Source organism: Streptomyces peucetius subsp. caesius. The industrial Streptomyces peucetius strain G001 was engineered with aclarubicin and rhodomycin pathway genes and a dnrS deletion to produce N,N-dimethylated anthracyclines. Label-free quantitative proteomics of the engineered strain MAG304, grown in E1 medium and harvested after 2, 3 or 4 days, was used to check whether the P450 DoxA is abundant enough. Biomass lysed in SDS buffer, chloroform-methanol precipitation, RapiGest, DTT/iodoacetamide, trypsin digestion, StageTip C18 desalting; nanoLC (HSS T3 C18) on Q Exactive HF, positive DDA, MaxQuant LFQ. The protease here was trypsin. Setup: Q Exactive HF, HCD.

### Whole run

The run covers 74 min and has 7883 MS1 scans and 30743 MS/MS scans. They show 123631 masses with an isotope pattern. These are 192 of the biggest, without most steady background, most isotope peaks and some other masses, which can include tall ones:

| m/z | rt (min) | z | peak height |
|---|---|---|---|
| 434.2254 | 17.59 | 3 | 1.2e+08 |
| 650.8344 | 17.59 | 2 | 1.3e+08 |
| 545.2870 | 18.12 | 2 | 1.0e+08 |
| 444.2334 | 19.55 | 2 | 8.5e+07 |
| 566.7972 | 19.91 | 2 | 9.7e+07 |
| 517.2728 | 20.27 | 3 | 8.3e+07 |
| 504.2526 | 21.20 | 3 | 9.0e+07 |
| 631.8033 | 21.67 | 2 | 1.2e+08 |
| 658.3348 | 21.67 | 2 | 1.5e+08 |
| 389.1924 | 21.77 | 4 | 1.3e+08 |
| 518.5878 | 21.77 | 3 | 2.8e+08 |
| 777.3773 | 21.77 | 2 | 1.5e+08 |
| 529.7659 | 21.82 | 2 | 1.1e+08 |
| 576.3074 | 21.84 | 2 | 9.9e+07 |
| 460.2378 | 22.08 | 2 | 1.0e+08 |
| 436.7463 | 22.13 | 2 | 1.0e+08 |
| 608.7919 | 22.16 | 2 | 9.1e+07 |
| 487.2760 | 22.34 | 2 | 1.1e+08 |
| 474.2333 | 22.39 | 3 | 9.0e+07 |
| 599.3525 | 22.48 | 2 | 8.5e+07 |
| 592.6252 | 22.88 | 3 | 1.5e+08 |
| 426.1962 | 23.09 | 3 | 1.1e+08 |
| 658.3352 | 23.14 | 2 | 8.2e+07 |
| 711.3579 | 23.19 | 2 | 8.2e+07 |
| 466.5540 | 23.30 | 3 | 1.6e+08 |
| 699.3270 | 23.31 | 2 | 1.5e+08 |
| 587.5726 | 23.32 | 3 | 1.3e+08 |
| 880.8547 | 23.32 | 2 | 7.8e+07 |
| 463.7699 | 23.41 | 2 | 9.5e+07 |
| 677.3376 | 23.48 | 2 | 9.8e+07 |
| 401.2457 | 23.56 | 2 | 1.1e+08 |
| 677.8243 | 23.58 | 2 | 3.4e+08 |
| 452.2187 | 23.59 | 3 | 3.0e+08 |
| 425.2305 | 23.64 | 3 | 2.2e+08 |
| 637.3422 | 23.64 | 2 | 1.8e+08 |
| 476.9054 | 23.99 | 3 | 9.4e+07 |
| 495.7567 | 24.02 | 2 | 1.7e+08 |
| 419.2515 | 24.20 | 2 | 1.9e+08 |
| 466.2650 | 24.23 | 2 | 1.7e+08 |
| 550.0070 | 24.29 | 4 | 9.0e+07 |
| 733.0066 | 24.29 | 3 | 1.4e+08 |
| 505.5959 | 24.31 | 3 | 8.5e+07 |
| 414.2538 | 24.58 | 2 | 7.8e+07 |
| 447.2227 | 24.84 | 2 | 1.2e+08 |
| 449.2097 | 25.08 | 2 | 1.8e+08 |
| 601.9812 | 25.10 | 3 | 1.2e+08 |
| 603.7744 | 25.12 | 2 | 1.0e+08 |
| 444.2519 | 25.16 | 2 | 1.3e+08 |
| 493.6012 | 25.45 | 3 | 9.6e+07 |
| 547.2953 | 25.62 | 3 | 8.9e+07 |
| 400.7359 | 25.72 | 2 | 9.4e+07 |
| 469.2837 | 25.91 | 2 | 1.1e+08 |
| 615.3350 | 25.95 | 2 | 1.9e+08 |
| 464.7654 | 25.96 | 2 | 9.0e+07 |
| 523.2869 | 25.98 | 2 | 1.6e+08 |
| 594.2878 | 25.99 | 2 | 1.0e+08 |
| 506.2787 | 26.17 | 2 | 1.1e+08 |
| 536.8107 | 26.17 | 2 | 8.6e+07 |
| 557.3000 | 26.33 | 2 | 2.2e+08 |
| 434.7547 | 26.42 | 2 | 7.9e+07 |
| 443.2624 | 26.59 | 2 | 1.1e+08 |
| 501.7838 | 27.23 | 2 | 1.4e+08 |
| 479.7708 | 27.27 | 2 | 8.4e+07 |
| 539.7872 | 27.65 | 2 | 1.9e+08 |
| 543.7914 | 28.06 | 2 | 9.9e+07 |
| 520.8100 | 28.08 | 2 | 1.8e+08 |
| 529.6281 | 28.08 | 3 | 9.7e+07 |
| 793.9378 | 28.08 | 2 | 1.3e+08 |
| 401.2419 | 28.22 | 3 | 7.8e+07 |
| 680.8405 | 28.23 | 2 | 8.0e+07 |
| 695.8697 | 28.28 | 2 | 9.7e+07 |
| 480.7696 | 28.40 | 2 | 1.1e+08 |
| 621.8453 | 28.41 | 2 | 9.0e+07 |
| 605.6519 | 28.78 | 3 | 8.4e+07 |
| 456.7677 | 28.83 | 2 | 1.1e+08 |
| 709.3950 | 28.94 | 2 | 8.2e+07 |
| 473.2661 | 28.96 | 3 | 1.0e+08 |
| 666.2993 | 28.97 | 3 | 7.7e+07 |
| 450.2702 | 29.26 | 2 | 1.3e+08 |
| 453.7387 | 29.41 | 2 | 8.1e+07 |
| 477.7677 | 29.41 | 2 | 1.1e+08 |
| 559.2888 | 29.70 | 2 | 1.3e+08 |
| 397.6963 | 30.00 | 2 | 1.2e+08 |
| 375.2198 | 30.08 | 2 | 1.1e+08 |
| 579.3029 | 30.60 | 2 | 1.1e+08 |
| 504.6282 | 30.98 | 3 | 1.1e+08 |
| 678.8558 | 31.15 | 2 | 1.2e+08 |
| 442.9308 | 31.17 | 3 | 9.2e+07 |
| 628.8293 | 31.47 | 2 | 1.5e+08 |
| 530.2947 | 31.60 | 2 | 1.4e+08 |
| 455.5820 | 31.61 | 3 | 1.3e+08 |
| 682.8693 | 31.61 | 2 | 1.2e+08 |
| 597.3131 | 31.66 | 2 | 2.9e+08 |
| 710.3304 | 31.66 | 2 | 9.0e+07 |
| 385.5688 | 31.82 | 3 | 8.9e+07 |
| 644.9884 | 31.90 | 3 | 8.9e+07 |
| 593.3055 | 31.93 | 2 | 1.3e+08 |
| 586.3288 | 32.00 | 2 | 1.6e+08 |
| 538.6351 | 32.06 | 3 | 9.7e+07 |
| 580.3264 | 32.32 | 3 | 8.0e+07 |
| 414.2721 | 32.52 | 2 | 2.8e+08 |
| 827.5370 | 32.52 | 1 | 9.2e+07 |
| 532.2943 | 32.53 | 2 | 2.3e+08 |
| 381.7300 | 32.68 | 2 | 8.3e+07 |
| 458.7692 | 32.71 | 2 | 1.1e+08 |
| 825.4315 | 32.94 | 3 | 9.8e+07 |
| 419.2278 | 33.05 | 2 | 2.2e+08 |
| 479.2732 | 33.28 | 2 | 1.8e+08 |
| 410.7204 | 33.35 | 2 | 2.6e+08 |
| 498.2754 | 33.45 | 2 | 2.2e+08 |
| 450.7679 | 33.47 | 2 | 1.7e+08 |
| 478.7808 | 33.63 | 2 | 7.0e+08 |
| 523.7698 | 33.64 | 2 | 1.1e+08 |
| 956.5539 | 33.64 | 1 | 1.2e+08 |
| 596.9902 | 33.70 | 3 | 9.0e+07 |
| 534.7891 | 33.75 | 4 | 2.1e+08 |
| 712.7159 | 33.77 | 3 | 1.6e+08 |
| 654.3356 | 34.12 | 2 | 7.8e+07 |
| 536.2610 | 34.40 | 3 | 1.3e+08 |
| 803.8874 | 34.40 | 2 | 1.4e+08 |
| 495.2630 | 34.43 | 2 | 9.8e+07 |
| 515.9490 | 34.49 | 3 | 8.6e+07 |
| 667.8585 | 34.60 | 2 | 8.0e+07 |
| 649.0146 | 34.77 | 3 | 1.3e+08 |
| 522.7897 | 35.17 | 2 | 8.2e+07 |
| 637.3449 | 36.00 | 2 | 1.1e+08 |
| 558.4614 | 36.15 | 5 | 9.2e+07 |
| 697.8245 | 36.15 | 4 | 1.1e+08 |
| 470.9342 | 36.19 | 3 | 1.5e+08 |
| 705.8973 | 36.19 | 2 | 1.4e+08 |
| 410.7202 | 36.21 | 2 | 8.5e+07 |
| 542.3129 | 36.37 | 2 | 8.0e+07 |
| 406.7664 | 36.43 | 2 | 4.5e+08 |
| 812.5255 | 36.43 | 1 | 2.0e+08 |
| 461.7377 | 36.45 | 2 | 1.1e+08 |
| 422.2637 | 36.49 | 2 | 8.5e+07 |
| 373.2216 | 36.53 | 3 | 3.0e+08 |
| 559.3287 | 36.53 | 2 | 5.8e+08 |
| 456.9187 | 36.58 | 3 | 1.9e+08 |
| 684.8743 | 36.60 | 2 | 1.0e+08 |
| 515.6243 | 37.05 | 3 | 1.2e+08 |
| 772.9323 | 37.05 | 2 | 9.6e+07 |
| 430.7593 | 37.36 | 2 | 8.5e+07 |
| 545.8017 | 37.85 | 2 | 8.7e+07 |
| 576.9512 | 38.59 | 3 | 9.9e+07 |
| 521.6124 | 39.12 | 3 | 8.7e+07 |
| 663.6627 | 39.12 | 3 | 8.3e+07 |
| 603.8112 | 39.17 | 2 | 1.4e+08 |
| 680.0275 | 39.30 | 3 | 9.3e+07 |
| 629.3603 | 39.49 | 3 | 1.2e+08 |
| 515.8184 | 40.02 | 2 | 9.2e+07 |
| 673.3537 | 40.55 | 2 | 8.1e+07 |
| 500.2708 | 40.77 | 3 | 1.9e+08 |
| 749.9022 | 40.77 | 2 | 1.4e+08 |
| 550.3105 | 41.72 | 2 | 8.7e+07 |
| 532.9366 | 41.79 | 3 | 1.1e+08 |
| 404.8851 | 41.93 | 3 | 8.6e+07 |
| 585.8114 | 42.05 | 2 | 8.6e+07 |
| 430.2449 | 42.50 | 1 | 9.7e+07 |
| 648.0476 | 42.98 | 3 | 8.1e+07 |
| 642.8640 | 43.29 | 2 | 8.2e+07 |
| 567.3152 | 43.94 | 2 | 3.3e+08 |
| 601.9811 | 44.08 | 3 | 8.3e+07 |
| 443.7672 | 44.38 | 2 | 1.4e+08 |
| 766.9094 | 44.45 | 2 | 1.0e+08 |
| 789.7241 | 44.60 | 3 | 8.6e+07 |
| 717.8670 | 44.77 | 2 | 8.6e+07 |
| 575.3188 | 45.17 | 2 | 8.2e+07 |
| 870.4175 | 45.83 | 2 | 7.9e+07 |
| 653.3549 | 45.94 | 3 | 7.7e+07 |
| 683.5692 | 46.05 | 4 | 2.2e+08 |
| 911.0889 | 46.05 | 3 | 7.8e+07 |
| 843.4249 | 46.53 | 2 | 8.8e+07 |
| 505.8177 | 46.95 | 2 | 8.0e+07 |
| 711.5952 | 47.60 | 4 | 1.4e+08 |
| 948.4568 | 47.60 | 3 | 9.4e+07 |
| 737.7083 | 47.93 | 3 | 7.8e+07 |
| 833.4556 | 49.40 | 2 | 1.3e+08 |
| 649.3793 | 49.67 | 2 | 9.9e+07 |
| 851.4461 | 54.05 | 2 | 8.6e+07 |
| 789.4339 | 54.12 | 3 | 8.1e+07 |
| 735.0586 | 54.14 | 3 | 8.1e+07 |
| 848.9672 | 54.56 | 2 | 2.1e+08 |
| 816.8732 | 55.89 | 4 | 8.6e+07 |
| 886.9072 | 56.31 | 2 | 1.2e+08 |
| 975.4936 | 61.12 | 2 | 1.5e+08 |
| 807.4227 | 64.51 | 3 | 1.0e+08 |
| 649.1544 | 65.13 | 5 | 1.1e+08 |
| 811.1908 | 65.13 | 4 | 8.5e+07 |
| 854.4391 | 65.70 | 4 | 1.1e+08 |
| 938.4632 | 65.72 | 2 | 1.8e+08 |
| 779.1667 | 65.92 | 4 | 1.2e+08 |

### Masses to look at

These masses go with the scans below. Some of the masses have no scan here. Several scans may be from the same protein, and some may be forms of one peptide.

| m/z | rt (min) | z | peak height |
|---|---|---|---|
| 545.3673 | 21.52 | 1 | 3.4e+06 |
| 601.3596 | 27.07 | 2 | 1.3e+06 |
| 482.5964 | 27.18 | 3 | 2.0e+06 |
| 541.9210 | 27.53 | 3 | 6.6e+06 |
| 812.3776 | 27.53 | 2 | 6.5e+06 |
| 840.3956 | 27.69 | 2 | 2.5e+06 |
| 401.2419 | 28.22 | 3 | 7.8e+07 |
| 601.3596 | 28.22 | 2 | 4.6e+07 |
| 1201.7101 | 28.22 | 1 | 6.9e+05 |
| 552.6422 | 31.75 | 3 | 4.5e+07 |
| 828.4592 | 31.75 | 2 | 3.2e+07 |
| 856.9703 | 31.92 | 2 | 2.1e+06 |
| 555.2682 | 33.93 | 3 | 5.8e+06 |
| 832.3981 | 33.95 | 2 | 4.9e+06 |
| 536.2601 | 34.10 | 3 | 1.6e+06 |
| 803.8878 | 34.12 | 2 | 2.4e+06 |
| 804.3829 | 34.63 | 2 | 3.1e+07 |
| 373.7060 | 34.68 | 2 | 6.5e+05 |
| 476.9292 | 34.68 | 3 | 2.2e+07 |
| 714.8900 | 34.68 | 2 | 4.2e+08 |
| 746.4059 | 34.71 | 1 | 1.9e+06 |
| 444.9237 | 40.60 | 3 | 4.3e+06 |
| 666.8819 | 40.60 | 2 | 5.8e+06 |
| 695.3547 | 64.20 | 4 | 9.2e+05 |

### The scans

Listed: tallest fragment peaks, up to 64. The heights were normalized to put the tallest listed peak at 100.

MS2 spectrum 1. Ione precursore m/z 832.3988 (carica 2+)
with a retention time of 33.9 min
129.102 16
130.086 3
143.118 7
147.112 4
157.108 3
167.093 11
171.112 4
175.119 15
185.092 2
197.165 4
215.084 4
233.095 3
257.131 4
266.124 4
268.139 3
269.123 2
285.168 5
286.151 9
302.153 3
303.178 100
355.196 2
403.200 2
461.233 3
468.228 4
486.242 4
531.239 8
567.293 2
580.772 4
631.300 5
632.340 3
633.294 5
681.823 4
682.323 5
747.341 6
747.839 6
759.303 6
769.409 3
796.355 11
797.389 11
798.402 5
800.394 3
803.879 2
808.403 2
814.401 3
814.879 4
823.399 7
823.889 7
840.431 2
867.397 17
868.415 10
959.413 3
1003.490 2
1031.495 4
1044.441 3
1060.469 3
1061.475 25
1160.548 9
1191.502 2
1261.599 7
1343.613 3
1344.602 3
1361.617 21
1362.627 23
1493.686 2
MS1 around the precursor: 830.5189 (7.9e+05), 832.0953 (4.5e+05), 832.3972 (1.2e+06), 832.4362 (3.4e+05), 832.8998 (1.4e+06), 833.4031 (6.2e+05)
Best hit: GLMTTVH[Carbamidomethyl]AYTNDQR (confidence 90%)
From: Type I glyceraldehyde-3-phosphate dehydrogenase (gap, A0ABY6I3E6)
Ions assigned:
mz,ion
175.119,y(1)
303.178,y(2)
633.294,y(5)
796.355,y(6)
867.397,y(7)
1061.475,y(8)
531.239,y(8)(2+)
1160.548,y(9)
580.772,y(9)(2+)
1261.599,y(10)
631.300,y(10)(2+)
1362.627,y(11)
681.823,y(11)(2+)
1493.686,y(12)
747.341,y(12)(2+)
803.879,y(13)(2+)
171.112,b(2)
302.153,b(3)
403.200,b(4)
797.389,b(7)
1031.495,b(9)
1361.617,b(12)
157.108,y(1)-18
285.168,y(2)-18
286.151,y(2)-17
1044.441,y(8)-17
486.242,b(5)-18
1343.613,b(12)-18
1344.602,b(12)-17
143.118,a(2)
823.399,prec-18(2+)
823.889,prec-17(2+)
215.084,int. MT-18
233.095,int. MT
266.124,int. H[Carbamidomethyl]A
682.323,y(11)(2+) M+1
747.839,y(12)(2+) M+1

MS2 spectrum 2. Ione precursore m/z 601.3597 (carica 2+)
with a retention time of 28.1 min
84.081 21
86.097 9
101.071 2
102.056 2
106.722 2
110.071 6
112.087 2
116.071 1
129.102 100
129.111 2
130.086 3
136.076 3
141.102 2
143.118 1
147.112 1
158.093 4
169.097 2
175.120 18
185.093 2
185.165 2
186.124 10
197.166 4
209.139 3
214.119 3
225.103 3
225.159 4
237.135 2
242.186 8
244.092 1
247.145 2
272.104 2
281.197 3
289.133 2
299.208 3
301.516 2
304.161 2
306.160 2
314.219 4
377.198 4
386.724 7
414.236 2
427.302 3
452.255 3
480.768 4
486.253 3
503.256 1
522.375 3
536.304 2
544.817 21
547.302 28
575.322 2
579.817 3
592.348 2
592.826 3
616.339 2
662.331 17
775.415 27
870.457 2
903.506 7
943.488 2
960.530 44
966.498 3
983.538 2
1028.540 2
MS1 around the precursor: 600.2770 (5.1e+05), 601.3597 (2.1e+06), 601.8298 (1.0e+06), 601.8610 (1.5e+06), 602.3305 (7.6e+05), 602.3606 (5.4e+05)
Best hit: LKGKLDGIAMR (confidence 99%)
From: Type I glyceraldehyde-3-phosphate dehydrogenase (gap, A0ABY6I3E6)
Ions assigned:
mz,ion
175.120,y(1)
306.160,y(2)
377.198,y(3)
547.302,y(5)
662.331,y(6)
775.415,y(7)
903.506,y(8)
452.255,y(8)(2+)
960.530,y(9)
480.768,y(9)(2+)
544.817,y(10)(2+)
242.186,b(2)
299.208,b(3)
427.302,b(4)
158.093,y(1)-17
289.133,y(2)-17
536.304,y(10)-17(2+)
225.159,b(2)-17
281.197,b(3)-18
522.375,b(5)-18
592.348,prec-18(2+)
186.124,int. KG
314.219,int. KGK
414.236,int. GKLD
84.081,immonium K-17
86.097,immonium L/I
112.087,immonium R-17

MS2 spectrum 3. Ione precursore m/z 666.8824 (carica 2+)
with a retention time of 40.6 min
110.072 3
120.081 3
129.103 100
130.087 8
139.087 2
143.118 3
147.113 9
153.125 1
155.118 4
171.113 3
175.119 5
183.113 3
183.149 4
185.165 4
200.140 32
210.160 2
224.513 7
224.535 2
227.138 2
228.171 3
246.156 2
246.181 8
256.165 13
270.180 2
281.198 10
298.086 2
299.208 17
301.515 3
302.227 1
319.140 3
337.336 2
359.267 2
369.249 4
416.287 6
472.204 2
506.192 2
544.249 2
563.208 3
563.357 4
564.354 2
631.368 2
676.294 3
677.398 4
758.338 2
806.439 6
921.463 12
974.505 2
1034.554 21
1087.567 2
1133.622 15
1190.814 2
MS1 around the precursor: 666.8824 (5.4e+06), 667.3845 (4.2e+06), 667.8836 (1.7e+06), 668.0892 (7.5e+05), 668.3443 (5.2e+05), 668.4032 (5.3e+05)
Best hit: AKVLDENFGIVK (confidence 99%)
From: Type I glyceraldehyde-3-phosphate dehydrogenase (gap, A0ABY6I3E6)
Ions assigned:
mz,ion
147.113,y(1)
246.181,y(2)
359.267,y(3)
416.287,y(4)
563.357,y(5)
677.398,y(6)
806.439,y(7)
921.463,y(8)
1034.554,y(9)
1133.622,y(10)
631.368,y(11)(2+)
200.140,b(2)
299.208,b(3)
974.505,b(9)
1087.567,b(10)
129.103,y(1)-18
130.087,y(1)-17
228.171,y(2)-18
183.113,b(2)-17
281.198,b(3)-18
143.118,int. GI-28
171.113,int. GI
270.180,int. GIV
319.140,int. NFG
472.204,int. LDEN
506.192,int. DENF
120.081,immonium F

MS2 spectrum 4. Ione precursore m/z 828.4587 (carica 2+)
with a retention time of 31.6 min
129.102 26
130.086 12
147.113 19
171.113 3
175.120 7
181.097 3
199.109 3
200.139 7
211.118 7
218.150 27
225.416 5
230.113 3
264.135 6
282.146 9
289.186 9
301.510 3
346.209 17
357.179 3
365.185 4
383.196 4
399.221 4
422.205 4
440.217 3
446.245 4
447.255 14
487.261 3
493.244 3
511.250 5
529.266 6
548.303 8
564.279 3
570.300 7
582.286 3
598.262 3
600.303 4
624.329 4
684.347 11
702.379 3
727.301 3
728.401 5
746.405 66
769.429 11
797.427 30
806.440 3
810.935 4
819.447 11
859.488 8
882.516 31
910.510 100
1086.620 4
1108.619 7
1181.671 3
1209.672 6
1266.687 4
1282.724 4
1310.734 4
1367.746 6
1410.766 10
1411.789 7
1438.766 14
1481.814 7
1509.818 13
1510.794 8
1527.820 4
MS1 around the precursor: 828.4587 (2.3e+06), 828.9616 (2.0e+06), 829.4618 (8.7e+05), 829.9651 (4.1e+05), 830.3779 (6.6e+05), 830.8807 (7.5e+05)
Best hit: ARAAAENIIPTTTGAAK (confidence 99%)
From: Type I glyceraldehyde-3-phosphate dehydrogenase (gap, A0ABY6I3E6)
Ions assigned:
mz,ion
147.113,y(1)
218.150,y(2)
289.186,y(3)
346.209,y(4)
447.255,y(5)
548.303,y(6)
746.405,y(8)
859.488,y(9)
1086.620,y(11)
570.300,b(6)
684.347,b(7)
797.427,b(8)
399.221,b(8)(2+)
910.510,b(9)
1108.619,b(11)
1209.672,b(12)
1367.746,b(14)
1438.766,b(15)
1509.818,b(16)
129.102,y(1)-18
130.086,y(1)-17
200.139,y(2)-18
728.401,y(8)-18
1410.766,y(15)-18
211.118,b(2)-17
769.429,a(8)
882.516,a(9)
1181.671,a(12)
1481.814,a(16)
819.447,prec-18(2+)
171.113,int. PT-28
181.097,int. PT-18
199.109,int. PT
230.113,int. TGA
357.179,int. ENI

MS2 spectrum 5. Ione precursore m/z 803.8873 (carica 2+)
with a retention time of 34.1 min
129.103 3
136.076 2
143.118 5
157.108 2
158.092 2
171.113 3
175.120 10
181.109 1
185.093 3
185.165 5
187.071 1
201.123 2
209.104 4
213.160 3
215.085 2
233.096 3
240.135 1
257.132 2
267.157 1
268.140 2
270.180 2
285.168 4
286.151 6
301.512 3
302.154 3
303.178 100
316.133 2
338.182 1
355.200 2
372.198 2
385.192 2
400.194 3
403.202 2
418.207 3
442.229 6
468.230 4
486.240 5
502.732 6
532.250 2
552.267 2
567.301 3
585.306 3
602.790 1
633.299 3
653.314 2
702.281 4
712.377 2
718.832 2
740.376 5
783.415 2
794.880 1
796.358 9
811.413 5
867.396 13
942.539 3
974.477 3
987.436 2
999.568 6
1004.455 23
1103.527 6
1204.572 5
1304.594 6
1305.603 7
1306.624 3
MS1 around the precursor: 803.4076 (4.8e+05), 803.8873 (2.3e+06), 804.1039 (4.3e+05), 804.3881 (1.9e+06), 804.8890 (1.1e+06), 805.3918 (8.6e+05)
Compared with scan 1, the neutral mass is about 57.02 Da lighter. Recurring here: scan 1's b(2), b(3), b(4), y(1), y(2), y(5), y(6) and y(7). Shifted by that mass, divided by the ion's charge: that scan's b(7) to 740.376, b(9) to 974.477, b(12) to 1304.594, y(8) to 1004.455, y(8)(2+) to 502.732.
Best hit: GLMTTVHAYTNDQR (confidence 99%)
From: Type I glyceraldehyde-3-phosphate dehydrogenase (gap, A0ABY6I3E6)
Ions assigned:
mz,ion
175.120,y(1)
303.178,y(2)
418.207,y(3)
532.250,y(4)
633.299,y(5)
796.358,y(6)
867.396,y(7)
1004.455,y(8)
502.732,y(8)(2+)
1103.527,y(9)
552.267,y(9)(2+)
1204.572,y(10)
602.790,y(10)(2+)
653.314,y(11)(2+)
718.832,y(12)(2+)
171.113,b(2)
302.154,b(3)
403.202,b(4)
740.376,b(7)
811.413,b(8)
974.477,b(9)
1304.594,b(12)
157.108,y(1)-18
158.092,y(1)-17
285.168,y(2)-18
286.151,y(2)-17
400.194,y(3)-18
987.436,y(8)-17
385.192,b(4)-18
486.240,b(5)-18
585.306,b(6)-18
143.118,a(2)
712.377,a(7)
783.415,a(8)
794.880,prec-18(2+)
181.109,int. HA-28
201.123,int. TV
209.104,int. HA
215.085,int. MT-18
233.096,int. MT
338.182,int. TVH
136.076,immonium Y
1305.603,b(12) M+1

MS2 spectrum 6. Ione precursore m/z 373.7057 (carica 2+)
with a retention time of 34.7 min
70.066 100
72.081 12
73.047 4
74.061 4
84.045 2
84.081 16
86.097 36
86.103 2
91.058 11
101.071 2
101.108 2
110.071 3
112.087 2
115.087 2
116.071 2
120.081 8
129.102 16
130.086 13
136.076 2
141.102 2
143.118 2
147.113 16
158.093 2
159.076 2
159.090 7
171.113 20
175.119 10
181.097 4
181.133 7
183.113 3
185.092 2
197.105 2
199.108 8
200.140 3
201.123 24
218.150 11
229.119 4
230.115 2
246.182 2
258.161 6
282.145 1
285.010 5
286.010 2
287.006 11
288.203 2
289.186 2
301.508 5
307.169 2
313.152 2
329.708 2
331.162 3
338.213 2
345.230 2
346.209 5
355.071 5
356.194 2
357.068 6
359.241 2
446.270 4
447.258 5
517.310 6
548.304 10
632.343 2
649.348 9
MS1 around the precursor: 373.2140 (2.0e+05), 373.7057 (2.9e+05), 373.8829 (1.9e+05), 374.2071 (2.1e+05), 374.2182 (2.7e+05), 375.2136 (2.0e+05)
Compared with scan 4, this peptide measures about 909.51 Da lighter. Shared peaks include that scan's y(1), y(2), y(3), y(4), y(5) and y(6). Moved by the same mass: that scan's b(11) to 199.108 (b(2) here).
Best hit: PTTTGAAK (confidence 99%)
From: Type I glyceraldehyde-3-phosphate dehydrogenase (gap, A0ABY6I3E6)
Ions assigned:
mz,ion
147.113,y(1)
218.150,y(2)
289.186,y(3)
346.209,y(4)
447.258,y(5)
548.304,y(6)
649.348,y(7)
199.108,b(2)
129.102,y(1)-18
130.086,y(1)-17
200.140,y(2)-18
201.123,y(2)-17
181.097,b(2)-18
282.145,b(3)-18
171.113,a(2)
159.076,int. TG
230.115,int. TGA
331.162,int. TTGA
70.066,immonium P
74.061,immonium T
84.081,immonium K-17
101.108,immonium K

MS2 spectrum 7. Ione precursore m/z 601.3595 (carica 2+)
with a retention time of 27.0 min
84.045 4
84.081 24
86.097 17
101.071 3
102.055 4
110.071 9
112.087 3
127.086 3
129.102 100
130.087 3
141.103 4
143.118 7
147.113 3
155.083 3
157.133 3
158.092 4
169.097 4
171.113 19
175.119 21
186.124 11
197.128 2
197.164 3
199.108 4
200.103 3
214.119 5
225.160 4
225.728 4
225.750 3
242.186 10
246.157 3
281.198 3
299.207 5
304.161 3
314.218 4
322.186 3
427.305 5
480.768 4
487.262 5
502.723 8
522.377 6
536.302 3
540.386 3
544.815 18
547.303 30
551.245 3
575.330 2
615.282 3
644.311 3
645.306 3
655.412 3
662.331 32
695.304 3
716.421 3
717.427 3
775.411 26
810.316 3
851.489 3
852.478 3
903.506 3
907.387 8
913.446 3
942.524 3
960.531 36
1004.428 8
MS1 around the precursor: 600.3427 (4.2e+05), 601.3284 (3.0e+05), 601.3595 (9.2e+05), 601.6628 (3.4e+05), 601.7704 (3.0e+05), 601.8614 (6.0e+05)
Same precursor as scan 2. The peaks in common include that scan's y(1), y(5), y(6), y(7), y(8), y(9), y(9)(2+) and y(10)(2+).
Best hit: LKGKLDGIAMR (confidence 99%)
From: Type I glyceraldehyde-3-phosphate dehydrogenase (gap, A0ABY6I3E6)
Ions assigned:
mz,ion
175.119,y(1)
547.303,y(5)
662.331,y(6)
775.411,y(7)
903.506,y(8)
960.531,y(9)
480.768,y(9)(2+)
544.815,y(10)(2+)
242.186,b(2)
299.207,b(3)
427.305,b(4)
540.386,b(5)
655.412,b(6)
158.092,y(1)-17
644.311,y(6)-18
645.306,y(6)-17
942.524,y(9)-18
536.302,y(10)-17(2+)
225.160,b(2)-17
281.198,b(3)-18
522.377,b(5)-18
143.118,int. GI-28
171.113,int. GI
186.124,int. KG
314.218,int. KGK
84.081,immonium K-17
86.097,immonium L/I
112.087,immonium R-17

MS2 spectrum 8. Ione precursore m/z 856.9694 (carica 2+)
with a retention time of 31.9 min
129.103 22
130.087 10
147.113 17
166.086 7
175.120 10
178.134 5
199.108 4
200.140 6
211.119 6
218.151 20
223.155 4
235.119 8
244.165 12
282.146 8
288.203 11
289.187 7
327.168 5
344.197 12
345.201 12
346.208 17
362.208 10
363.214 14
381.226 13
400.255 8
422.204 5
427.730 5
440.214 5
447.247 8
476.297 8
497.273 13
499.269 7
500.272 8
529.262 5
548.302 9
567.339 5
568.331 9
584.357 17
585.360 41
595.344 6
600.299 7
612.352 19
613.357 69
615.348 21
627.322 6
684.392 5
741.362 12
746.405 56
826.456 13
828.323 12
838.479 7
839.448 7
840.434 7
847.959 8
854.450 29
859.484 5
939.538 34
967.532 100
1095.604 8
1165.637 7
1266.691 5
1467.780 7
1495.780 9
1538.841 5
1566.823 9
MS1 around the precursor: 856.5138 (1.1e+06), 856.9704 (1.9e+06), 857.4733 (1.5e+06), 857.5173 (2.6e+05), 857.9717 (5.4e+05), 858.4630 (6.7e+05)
Best hit: ARAAAE[Carbamidomethyl]NIIPTTTGAAK (confidence 35%)
From: Type I glyceraldehyde-3-phosphate dehydrogenase (gap, A0ABY6I3E6), if the peptide is right
Ions assigned:
mz,ion
147.113,y(1)
218.151,y(2)
289.187,y(3)
346.208,y(4)
548.302,y(6)
746.405,y(8)
859.484,y(9)
627.322,b(6)
741.362,b(7)
854.450,b(8)
427.730,b(8)(2+)
967.532,b(9)
1165.637,b(11)
1266.691,b(12)
1495.780,b(15)
1566.823,b(16)
129.103,y(1)-18
130.087,y(1)-17
200.140,y(2)-18
1467.780,y(15)-18
211.119,b(2)-17
826.456,a(8)
939.538,a(9)
847.959,prec-18(2+)
529.262,int. PTTTGA

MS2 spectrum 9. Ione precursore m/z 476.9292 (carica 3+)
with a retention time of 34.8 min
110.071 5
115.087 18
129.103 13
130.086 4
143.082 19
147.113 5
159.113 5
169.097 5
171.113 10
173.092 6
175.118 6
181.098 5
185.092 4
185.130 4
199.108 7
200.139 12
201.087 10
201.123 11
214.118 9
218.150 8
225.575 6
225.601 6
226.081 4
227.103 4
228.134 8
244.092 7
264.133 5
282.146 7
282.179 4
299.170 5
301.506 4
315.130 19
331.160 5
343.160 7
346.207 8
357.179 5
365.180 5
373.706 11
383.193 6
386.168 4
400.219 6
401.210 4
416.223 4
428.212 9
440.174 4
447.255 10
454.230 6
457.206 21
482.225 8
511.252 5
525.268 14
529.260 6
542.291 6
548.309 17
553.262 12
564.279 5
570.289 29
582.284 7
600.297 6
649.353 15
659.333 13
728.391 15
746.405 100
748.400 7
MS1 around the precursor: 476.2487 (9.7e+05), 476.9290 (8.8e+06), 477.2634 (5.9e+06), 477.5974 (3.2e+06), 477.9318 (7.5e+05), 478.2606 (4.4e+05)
Compared with scan 4, this peptide measures about 227.14 Da lighter. The peaks in common include scan 4's y(1), y(2), y(4), y(5), y(6) and y(8). Shifted by that mass: scan 4's b(6) to 343.160 (b(4) here), b(7) to 457.206 (b(5) here), b(8) to 570.289 (b(6) here).
Best hit: AAAENIIPTTTGAAK (confidence 99%)
From: Type I glyceraldehyde-3-phosphate dehydrogenase (gap, A0ABY6I3E6)
Ions assigned:
mz,ion
147.113,y(1)
218.150,y(2)
346.207,y(4)
447.255,y(5)
548.309,y(6)
649.353,y(7)
746.405,y(8)
373.706,y(8)(2+)
143.082,b(2)
214.118,b(3)
343.160,b(4)
457.206,b(5)
570.289,b(6)
129.103,y(1)-18
130.086,y(1)-17
200.139,y(2)-18
201.123,y(2)-17
728.391,y(8)-18
440.174,b(5)-17
553.262,b(6)-17
115.087,a(2)
542.291,a(6)
171.113,int. PT-28
173.092,int. AE-28
181.098,int. PT-18
199.108,int. PT
201.087,int. AE
226.081,int. EN-18
228.134,int. NI
244.092,int. EN
315.130,int. AEN
331.160,int. TTGA
357.179,int. ENI
386.168,int. AAEN
428.212,int. AENI
529.260,int. PTTTGA

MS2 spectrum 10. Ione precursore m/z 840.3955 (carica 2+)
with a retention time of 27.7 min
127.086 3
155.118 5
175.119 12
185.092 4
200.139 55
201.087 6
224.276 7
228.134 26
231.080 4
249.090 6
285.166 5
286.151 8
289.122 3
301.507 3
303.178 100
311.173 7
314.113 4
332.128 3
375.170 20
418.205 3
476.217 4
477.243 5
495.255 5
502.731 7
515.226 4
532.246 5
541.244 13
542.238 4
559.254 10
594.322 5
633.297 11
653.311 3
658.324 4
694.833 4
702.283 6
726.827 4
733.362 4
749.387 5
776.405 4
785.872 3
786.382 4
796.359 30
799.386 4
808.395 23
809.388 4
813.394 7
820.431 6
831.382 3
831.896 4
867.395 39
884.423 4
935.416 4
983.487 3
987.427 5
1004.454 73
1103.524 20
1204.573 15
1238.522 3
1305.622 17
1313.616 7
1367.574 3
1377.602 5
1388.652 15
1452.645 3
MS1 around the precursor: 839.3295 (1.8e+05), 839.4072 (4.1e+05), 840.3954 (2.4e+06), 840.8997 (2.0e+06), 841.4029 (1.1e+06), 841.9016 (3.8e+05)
Relative to scan 1, this peptide measures about 15.99 Da heavier. Shared peaks include scan 1's y(1), y(2), y(5), y(6) and y(7). Shifted by that mass: that scan's b(7) to 813.394, b(12) to 1377.602.
Best hit: [Carbamidomethyl]-GLM[Oxidation]TTVHAYTNDQR (confidence 70%)
From: Type I glyceraldehyde-3-phosphate dehydrogenase (gap, A0ABY6I3E6), if the peptide is right
Ions assigned:
mz,ion
175.119,y(1)
303.178,y(2)
418.205,y(3)
532.246,y(4)
633.297,y(5)
796.359,y(6)
867.395,y(7)
1004.454,y(8)
502.731,y(8)(2+)
1103.524,y(9)
1204.573,y(10)
1305.622,y(11)
653.311,y(11)(2+)
1452.645,y(12)
726.827,y(12)(2+)
228.134,b(2)
375.170,b(3)
476.217,b(4)
813.394,b(7)
884.423,b(8)
1377.602,b(12)
285.166,y(2)-18
286.151,y(2)-17
515.226,y(4)-17
987.427,y(8)-17
1388.652,y(12)-64
694.833,y(12)-64(2+)
311.173,b(3)-64
559.254,b(5)-18
658.324,b(6)-18
820.431,b(8)-64
1313.616,b(12)-64
200.139,a(2)
808.395,prec-64(2+)
831.382,prec-18(2+)
231.080,int. M[Oxidation]T-18
249.090,int. M[Oxidation]T

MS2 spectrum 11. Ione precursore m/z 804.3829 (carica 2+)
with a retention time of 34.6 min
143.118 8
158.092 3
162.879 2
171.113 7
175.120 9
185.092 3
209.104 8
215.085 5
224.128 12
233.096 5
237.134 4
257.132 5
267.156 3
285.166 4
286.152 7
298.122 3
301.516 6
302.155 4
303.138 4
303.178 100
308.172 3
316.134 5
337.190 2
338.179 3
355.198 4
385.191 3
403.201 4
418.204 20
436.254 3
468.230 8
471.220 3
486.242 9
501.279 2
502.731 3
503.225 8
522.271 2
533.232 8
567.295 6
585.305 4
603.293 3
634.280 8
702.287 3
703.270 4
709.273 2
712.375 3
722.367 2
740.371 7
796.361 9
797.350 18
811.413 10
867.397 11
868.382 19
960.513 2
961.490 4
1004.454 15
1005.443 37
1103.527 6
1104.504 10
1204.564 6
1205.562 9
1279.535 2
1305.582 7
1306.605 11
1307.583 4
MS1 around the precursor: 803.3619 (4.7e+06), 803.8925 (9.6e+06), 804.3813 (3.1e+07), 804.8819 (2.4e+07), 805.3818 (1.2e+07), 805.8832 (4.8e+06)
Against scan 5, this peptide measures about 0.99 Da heavier. The peaks in common include that scan's b(2), b(3), b(4), b(7), b(8), y(1), y(2) and y(3). Moved by the same mass: scan 5's b(12) to 1305.582, y(4) to 533.232, y(5) to 634.280, y(6) to 797.350, y(7) to 868.382.
Best hit: GLMTTVHAYTN[Deamidated]DQR (confidence 99%)
From: Type I glyceraldehyde-3-phosphate dehydrogenase (gap, A0ABY6I3E6)
Ions assigned:
mz,ion
175.120,y(1)
303.178,y(2)
418.204,y(3)
533.232,y(4)
634.280,y(5)
797.350,y(6)
868.382,y(7)
1005.443,y(8)
503.225,y(8)(2+)
1104.504,y(9)
1205.562,y(10)
1306.605,y(11)
171.113,b(2)
302.155,b(3)
403.201,b(4)
740.371,b(7)
811.413,b(8)
1305.582,b(12)
158.092,y(1)-17
285.166,y(2)-18
286.152,y(2)-17
385.191,b(4)-18
486.242,b(5)-18
585.305,b(6)-18
722.367,b(7)-18
143.118,a(2)
209.104,int. HA
215.085,int. MT-18
233.096,int. MT
237.134,int. VH
308.172,int. VHA

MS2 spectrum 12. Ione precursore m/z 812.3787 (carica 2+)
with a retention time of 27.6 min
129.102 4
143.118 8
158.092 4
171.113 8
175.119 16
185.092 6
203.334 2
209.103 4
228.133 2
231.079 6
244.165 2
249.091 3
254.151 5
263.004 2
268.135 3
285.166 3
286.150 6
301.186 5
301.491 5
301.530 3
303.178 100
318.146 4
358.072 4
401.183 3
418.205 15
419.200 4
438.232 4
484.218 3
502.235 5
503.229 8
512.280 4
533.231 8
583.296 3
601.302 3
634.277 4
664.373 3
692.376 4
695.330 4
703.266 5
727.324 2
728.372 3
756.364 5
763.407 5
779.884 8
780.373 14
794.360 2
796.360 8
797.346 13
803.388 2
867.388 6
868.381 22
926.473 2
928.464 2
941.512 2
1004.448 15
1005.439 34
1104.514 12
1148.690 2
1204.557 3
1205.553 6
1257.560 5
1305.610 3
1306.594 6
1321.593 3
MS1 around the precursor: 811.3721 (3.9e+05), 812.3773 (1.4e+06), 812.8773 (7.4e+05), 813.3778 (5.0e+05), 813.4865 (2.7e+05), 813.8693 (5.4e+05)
Relative to scan 11, this peptide measures about 15.99 Da heavier. Recurring here: that scan's y(5), y(6), y(7), y(8), y(8)(2+), y(9), y(10) and y(11). Moved by the same mass: that scan's b(3) to 318.146, b(4) to 419.200, b(7) to 756.364, b(12) to 1321.593.
Best hit: GLM[Oxidation]TTVHAYTN[Deamidated]DQR (confidence 99%)
From: Type I glyceraldehyde-3-phosphate dehydrogenase (gap, A0ABY6I3E6)
Ions assigned:
mz,ion
175.119,y(1)
303.178,y(2)
418.205,y(3)
533.231,y(4)
634.277,y(5)
797.346,y(6)
868.381,y(7)
1005.439,y(8)
503.229,y(8)(2+)
1104.514,y(9)
1205.553,y(10)
1306.594,y(11)
727.324,y(12)(2+)
171.113,b(2)
318.146,b(3)
419.200,b(4)
756.364,b(7)
1321.593,b(12)
158.092,y(1)-17
285.166,y(2)-18
286.150,y(2)-17
254.151,b(3)-64
401.183,b(4)-18
502.235,b(5)-18
601.302,b(6)-18
692.376,b(7)-64
763.407,b(8)-64
926.473,b(9)-64
143.118,a(2)
728.372,a(7)
780.373,prec-64(2+)
209.103,int. HA
231.079,int. M[Oxidation]T-18
249.091,int. M[Oxidation]T

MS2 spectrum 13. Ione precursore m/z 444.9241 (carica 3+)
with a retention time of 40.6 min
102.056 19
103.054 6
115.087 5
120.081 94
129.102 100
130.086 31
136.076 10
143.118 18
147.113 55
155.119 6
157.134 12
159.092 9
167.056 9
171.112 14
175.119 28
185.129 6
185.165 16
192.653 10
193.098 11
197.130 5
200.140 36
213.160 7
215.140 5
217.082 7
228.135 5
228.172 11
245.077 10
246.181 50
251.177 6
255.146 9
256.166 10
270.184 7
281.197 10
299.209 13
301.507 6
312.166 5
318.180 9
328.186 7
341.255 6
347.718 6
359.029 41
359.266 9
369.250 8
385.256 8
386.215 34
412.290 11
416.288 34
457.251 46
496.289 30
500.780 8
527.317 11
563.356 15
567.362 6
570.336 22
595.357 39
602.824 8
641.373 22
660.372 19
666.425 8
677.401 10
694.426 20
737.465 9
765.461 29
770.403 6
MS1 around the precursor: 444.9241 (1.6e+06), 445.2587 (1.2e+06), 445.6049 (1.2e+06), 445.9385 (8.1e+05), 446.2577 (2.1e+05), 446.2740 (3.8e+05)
The same neutral mass as scan 3, in a different charge state and at about the same time. Shared peaks include that scan's b(2), b(3), y(1), y(2), y(3), y(4), y(5) and y(6).
Best hit: AKVLDENFGIVK (confidence 99%)
From: Type I glyceraldehyde-3-phosphate dehydrogenase (gap, A0ABY6I3E6)
Ions assigned:
mz,ion
147.113,y(1)
246.181,y(2)
359.266,y(3)
416.288,y(4)
563.356,y(5)
677.401,y(6)
200.140,b(2)
299.209,b(3)
412.290,b(4)
527.317,b(5)
770.403,b(7)
129.102,y(1)-18
130.086,y(1)-17
228.172,y(2)-18
341.255,y(3)-18
660.372,y(6)-17
281.197,b(3)-18
270.184,int. GIV
318.180,int. FGI
328.186,int. VLD
102.056,immonium E
120.081,immonium F

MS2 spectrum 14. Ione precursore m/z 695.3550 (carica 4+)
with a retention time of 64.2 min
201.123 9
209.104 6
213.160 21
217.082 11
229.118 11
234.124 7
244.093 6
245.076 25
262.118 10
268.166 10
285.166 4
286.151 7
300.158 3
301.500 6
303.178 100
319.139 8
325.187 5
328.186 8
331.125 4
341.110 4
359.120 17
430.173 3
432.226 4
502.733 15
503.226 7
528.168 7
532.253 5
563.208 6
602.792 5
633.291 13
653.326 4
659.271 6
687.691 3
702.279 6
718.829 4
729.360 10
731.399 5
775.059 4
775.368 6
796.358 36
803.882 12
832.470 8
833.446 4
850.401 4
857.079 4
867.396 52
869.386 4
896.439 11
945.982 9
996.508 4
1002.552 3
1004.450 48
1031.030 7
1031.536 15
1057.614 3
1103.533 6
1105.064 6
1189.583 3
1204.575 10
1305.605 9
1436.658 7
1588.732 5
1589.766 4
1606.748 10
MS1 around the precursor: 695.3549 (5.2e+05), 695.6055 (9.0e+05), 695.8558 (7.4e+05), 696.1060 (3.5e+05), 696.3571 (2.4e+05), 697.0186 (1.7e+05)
Compared with scan 1, this peptide measures about 1114.61 Da heavier. The peaks in common include that scan's y(2), y(5), y(6) and y(7).
Best hit: VLDENFGIVK[Carbamidomethyl]GLMTTVHAYTNDQR (confidence 75%)
From: Type I glyceraldehyde-3-phosphate dehydrogenase (gap, A0ABY6I3E6), if the peptide is right
Ions assigned:
mz,ion
303.178,y(2)
532.253,y(4)
633.291,y(5)
796.358,y(6)
867.396,y(7)
1004.450,y(8)
502.733,y(8)(2+)
1103.533,y(9)
1204.575,y(10)
602.792,y(10)(2+)
1305.605,y(11)
1436.658,y(12)
718.829,y(12)(2+)
1606.748,y(14)
803.882,y(14)(2+)
896.439,y(15)(2+)
945.982,y(16)(2+)
1031.030,y(18)(2+)
687.691,y(18)(3+)
213.160,b(2)
328.186,b(3)
775.368,b(7)
285.166,y(2)-18
286.151,y(2)-17
1588.732,y(14)-18
1589.766,y(14)-17
201.123,int. TV
209.104,int. HA
217.082,int. DE-28
229.118,int. LD
234.124,int. NF-28
244.093,int. EN
245.076,int. DE
262.118,int. NF
319.139,int. NFG
331.125,int. TND
341.110,int. DEN-18
359.120,int. DEN
432.226,int. NFGI
1031.536,y(18)(2+) M+1

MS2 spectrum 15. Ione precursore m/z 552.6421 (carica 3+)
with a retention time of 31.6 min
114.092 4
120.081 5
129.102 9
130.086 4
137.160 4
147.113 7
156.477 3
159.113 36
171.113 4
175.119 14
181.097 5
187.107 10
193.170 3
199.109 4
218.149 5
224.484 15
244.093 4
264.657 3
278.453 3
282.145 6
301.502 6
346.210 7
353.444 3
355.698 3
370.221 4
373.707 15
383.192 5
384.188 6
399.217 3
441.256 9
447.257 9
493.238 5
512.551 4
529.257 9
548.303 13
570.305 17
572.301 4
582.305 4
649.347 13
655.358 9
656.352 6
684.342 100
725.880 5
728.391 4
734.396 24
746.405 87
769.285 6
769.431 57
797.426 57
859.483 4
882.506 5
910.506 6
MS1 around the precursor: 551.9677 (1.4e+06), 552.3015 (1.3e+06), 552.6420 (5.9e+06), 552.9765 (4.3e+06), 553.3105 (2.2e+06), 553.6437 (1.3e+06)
Same neutral mass as scan 4, at another charge and at about the same time. The peaks in common include scan 4's b(9), y(1), y(2), y(4), y(5), y(6), y(8) and y(9).
Best hit: ARAAAENIIPTTTGAAK (confidence 99%)
From: Type I glyceraldehyde-3-phosphate dehydrogenase (gap, A0ABY6I3E6)
Ions assigned:
mz,ion
147.113,y(1)
218.149,y(2)
346.210,y(4)
447.257,y(5)
548.303,y(6)
649.347,y(7)
746.405,y(8)
373.707,y(8)(2+)
859.483,y(9)
370.221,b(4)
441.256,b(5)
570.305,b(6)
684.342,b(7)
797.426,b(8)
399.217,b(8)(2+)
910.506,b(9)
129.102,y(1)-18
130.086,y(1)-17
728.391,y(8)-18
656.352,a(7)
769.431,a(8)
171.113,int. PT-28
181.097,int. PT-18
199.109,int. PT
244.093,int. EN

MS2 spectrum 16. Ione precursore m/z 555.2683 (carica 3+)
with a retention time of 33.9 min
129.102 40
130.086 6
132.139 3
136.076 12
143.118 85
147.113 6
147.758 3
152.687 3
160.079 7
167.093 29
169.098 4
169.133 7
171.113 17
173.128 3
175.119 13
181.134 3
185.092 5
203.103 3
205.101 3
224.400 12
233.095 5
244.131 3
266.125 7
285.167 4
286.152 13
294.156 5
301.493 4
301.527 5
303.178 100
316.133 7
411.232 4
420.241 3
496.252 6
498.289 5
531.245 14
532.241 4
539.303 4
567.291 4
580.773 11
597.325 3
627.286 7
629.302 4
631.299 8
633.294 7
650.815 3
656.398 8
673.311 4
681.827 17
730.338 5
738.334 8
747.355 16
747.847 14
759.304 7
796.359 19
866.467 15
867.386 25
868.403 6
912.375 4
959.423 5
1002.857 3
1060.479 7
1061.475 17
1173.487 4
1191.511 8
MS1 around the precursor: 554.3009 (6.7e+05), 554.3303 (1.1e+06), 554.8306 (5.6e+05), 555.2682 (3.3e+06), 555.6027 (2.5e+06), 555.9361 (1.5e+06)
Same neutral mass as scan 1, in a different charge state and at about the same time. Recurring here: scan 1's y(6), y(7), y(8), y(8)(2+), y(9)(2+), y(10)(2+), y(11)(2+) and y(12)(2+).
Best hit: GLMTTVH[Carbamidomethyl]AYTNDQR (confidence 90%)
From: Type I glyceraldehyde-3-phosphate dehydrogenase (gap, A0ABY6I3E6)
Ions assigned:
mz,ion
175.119,y(1)
303.178,y(2)
532.241,y(4)
633.294,y(5)
796.359,y(6)
867.386,y(7)
1061.475,y(8)
531.245,y(8)(2+)
580.773,y(9)(2+)
631.299,y(10)(2+)
681.827,y(11)(2+)
747.355,y(12)(2+)
171.113,b(2)
285.167,y(2)-18
286.152,y(2)-17
673.311,y(11)-17(2+)
738.334,y(12)-18(2+)
143.118,a(2)
185.092,int. TT-18
203.103,int. TT
205.101,int. MT-28
233.095,int. MT
266.125,int. H[Carbamidomethyl]A
294.156,int. VH[Carbamidomethyl]
496.252,int. TTVH[Carbamidomethyl]
136.076,immonium Y

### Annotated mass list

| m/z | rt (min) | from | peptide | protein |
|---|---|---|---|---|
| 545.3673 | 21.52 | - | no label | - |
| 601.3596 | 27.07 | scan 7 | LKGKLDGIAMR | gap |
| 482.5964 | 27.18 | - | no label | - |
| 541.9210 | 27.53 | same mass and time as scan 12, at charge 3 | GLM[Oxidation]TTVHAYTN[Deamidated]DQR | gap |
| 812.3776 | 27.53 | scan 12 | GLM[Oxidation]TTVHAYTN[Deamidated]DQR | gap |
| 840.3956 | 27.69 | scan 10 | [Carbamidomethyl]-GLM[Oxidation]TTVHAYTNDQR (uncertain) | gap, if the peptide is right |
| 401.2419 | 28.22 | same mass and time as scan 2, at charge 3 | LKGKLDGIAMR | gap |
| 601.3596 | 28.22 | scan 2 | LKGKLDGIAMR | gap |
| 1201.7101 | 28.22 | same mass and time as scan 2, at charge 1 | LKGKLDGIAMR | gap |
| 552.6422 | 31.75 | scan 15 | ARAAAENIIPTTTGAAK | gap |
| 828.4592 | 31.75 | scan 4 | ARAAAENIIPTTTGAAK | gap |
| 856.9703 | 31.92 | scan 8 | ARAAAE[Carbamidomethyl]NIIPTTTGAAK (only a guess) | gap, if the peptide is right |
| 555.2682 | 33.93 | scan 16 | GLMTTVH[Carbamidomethyl]AYTNDQR | gap |
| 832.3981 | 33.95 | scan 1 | GLMTTVH[Carbamidomethyl]AYTNDQR | gap |
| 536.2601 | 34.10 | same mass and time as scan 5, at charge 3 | GLMTTVHAYTNDQR | gap |
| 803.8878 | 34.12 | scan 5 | GLMTTVHAYTNDQR | gap |
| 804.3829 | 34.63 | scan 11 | GLMTTVHAYTN[Deamidated]DQR | gap |
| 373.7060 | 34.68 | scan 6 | PTTTGAAK | gap |
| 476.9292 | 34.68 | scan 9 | AAAENIIPTTTGAAK | gap |
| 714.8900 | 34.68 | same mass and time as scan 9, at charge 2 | AAAENIIPTTTGAAK | gap |
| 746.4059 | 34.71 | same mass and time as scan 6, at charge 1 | PTTTGAAK | gap |
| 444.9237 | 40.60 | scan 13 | AKVLDENFGIVK | gap |
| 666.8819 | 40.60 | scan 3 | AKVLDENFGIVK | gap |
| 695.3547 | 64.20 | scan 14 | VLDENFGIVK[Carbamidomethyl]GLMTTVHAYTNDQR (uncertain) | gap, if the peptide is right |

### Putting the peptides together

- Scans 1, 2, 3, 4, 5, 6, 7, 9, 11, 12, 13, 15 and 16: 6 peptides of Type I glyceraldehyde-3-phosphate dehydrogenase (gap, A0ABY6I3E6). These scans cover residues 162-187, 199-215 and 224-234 of its 336 residues. Scans 8, 10 and 14 may belong here too.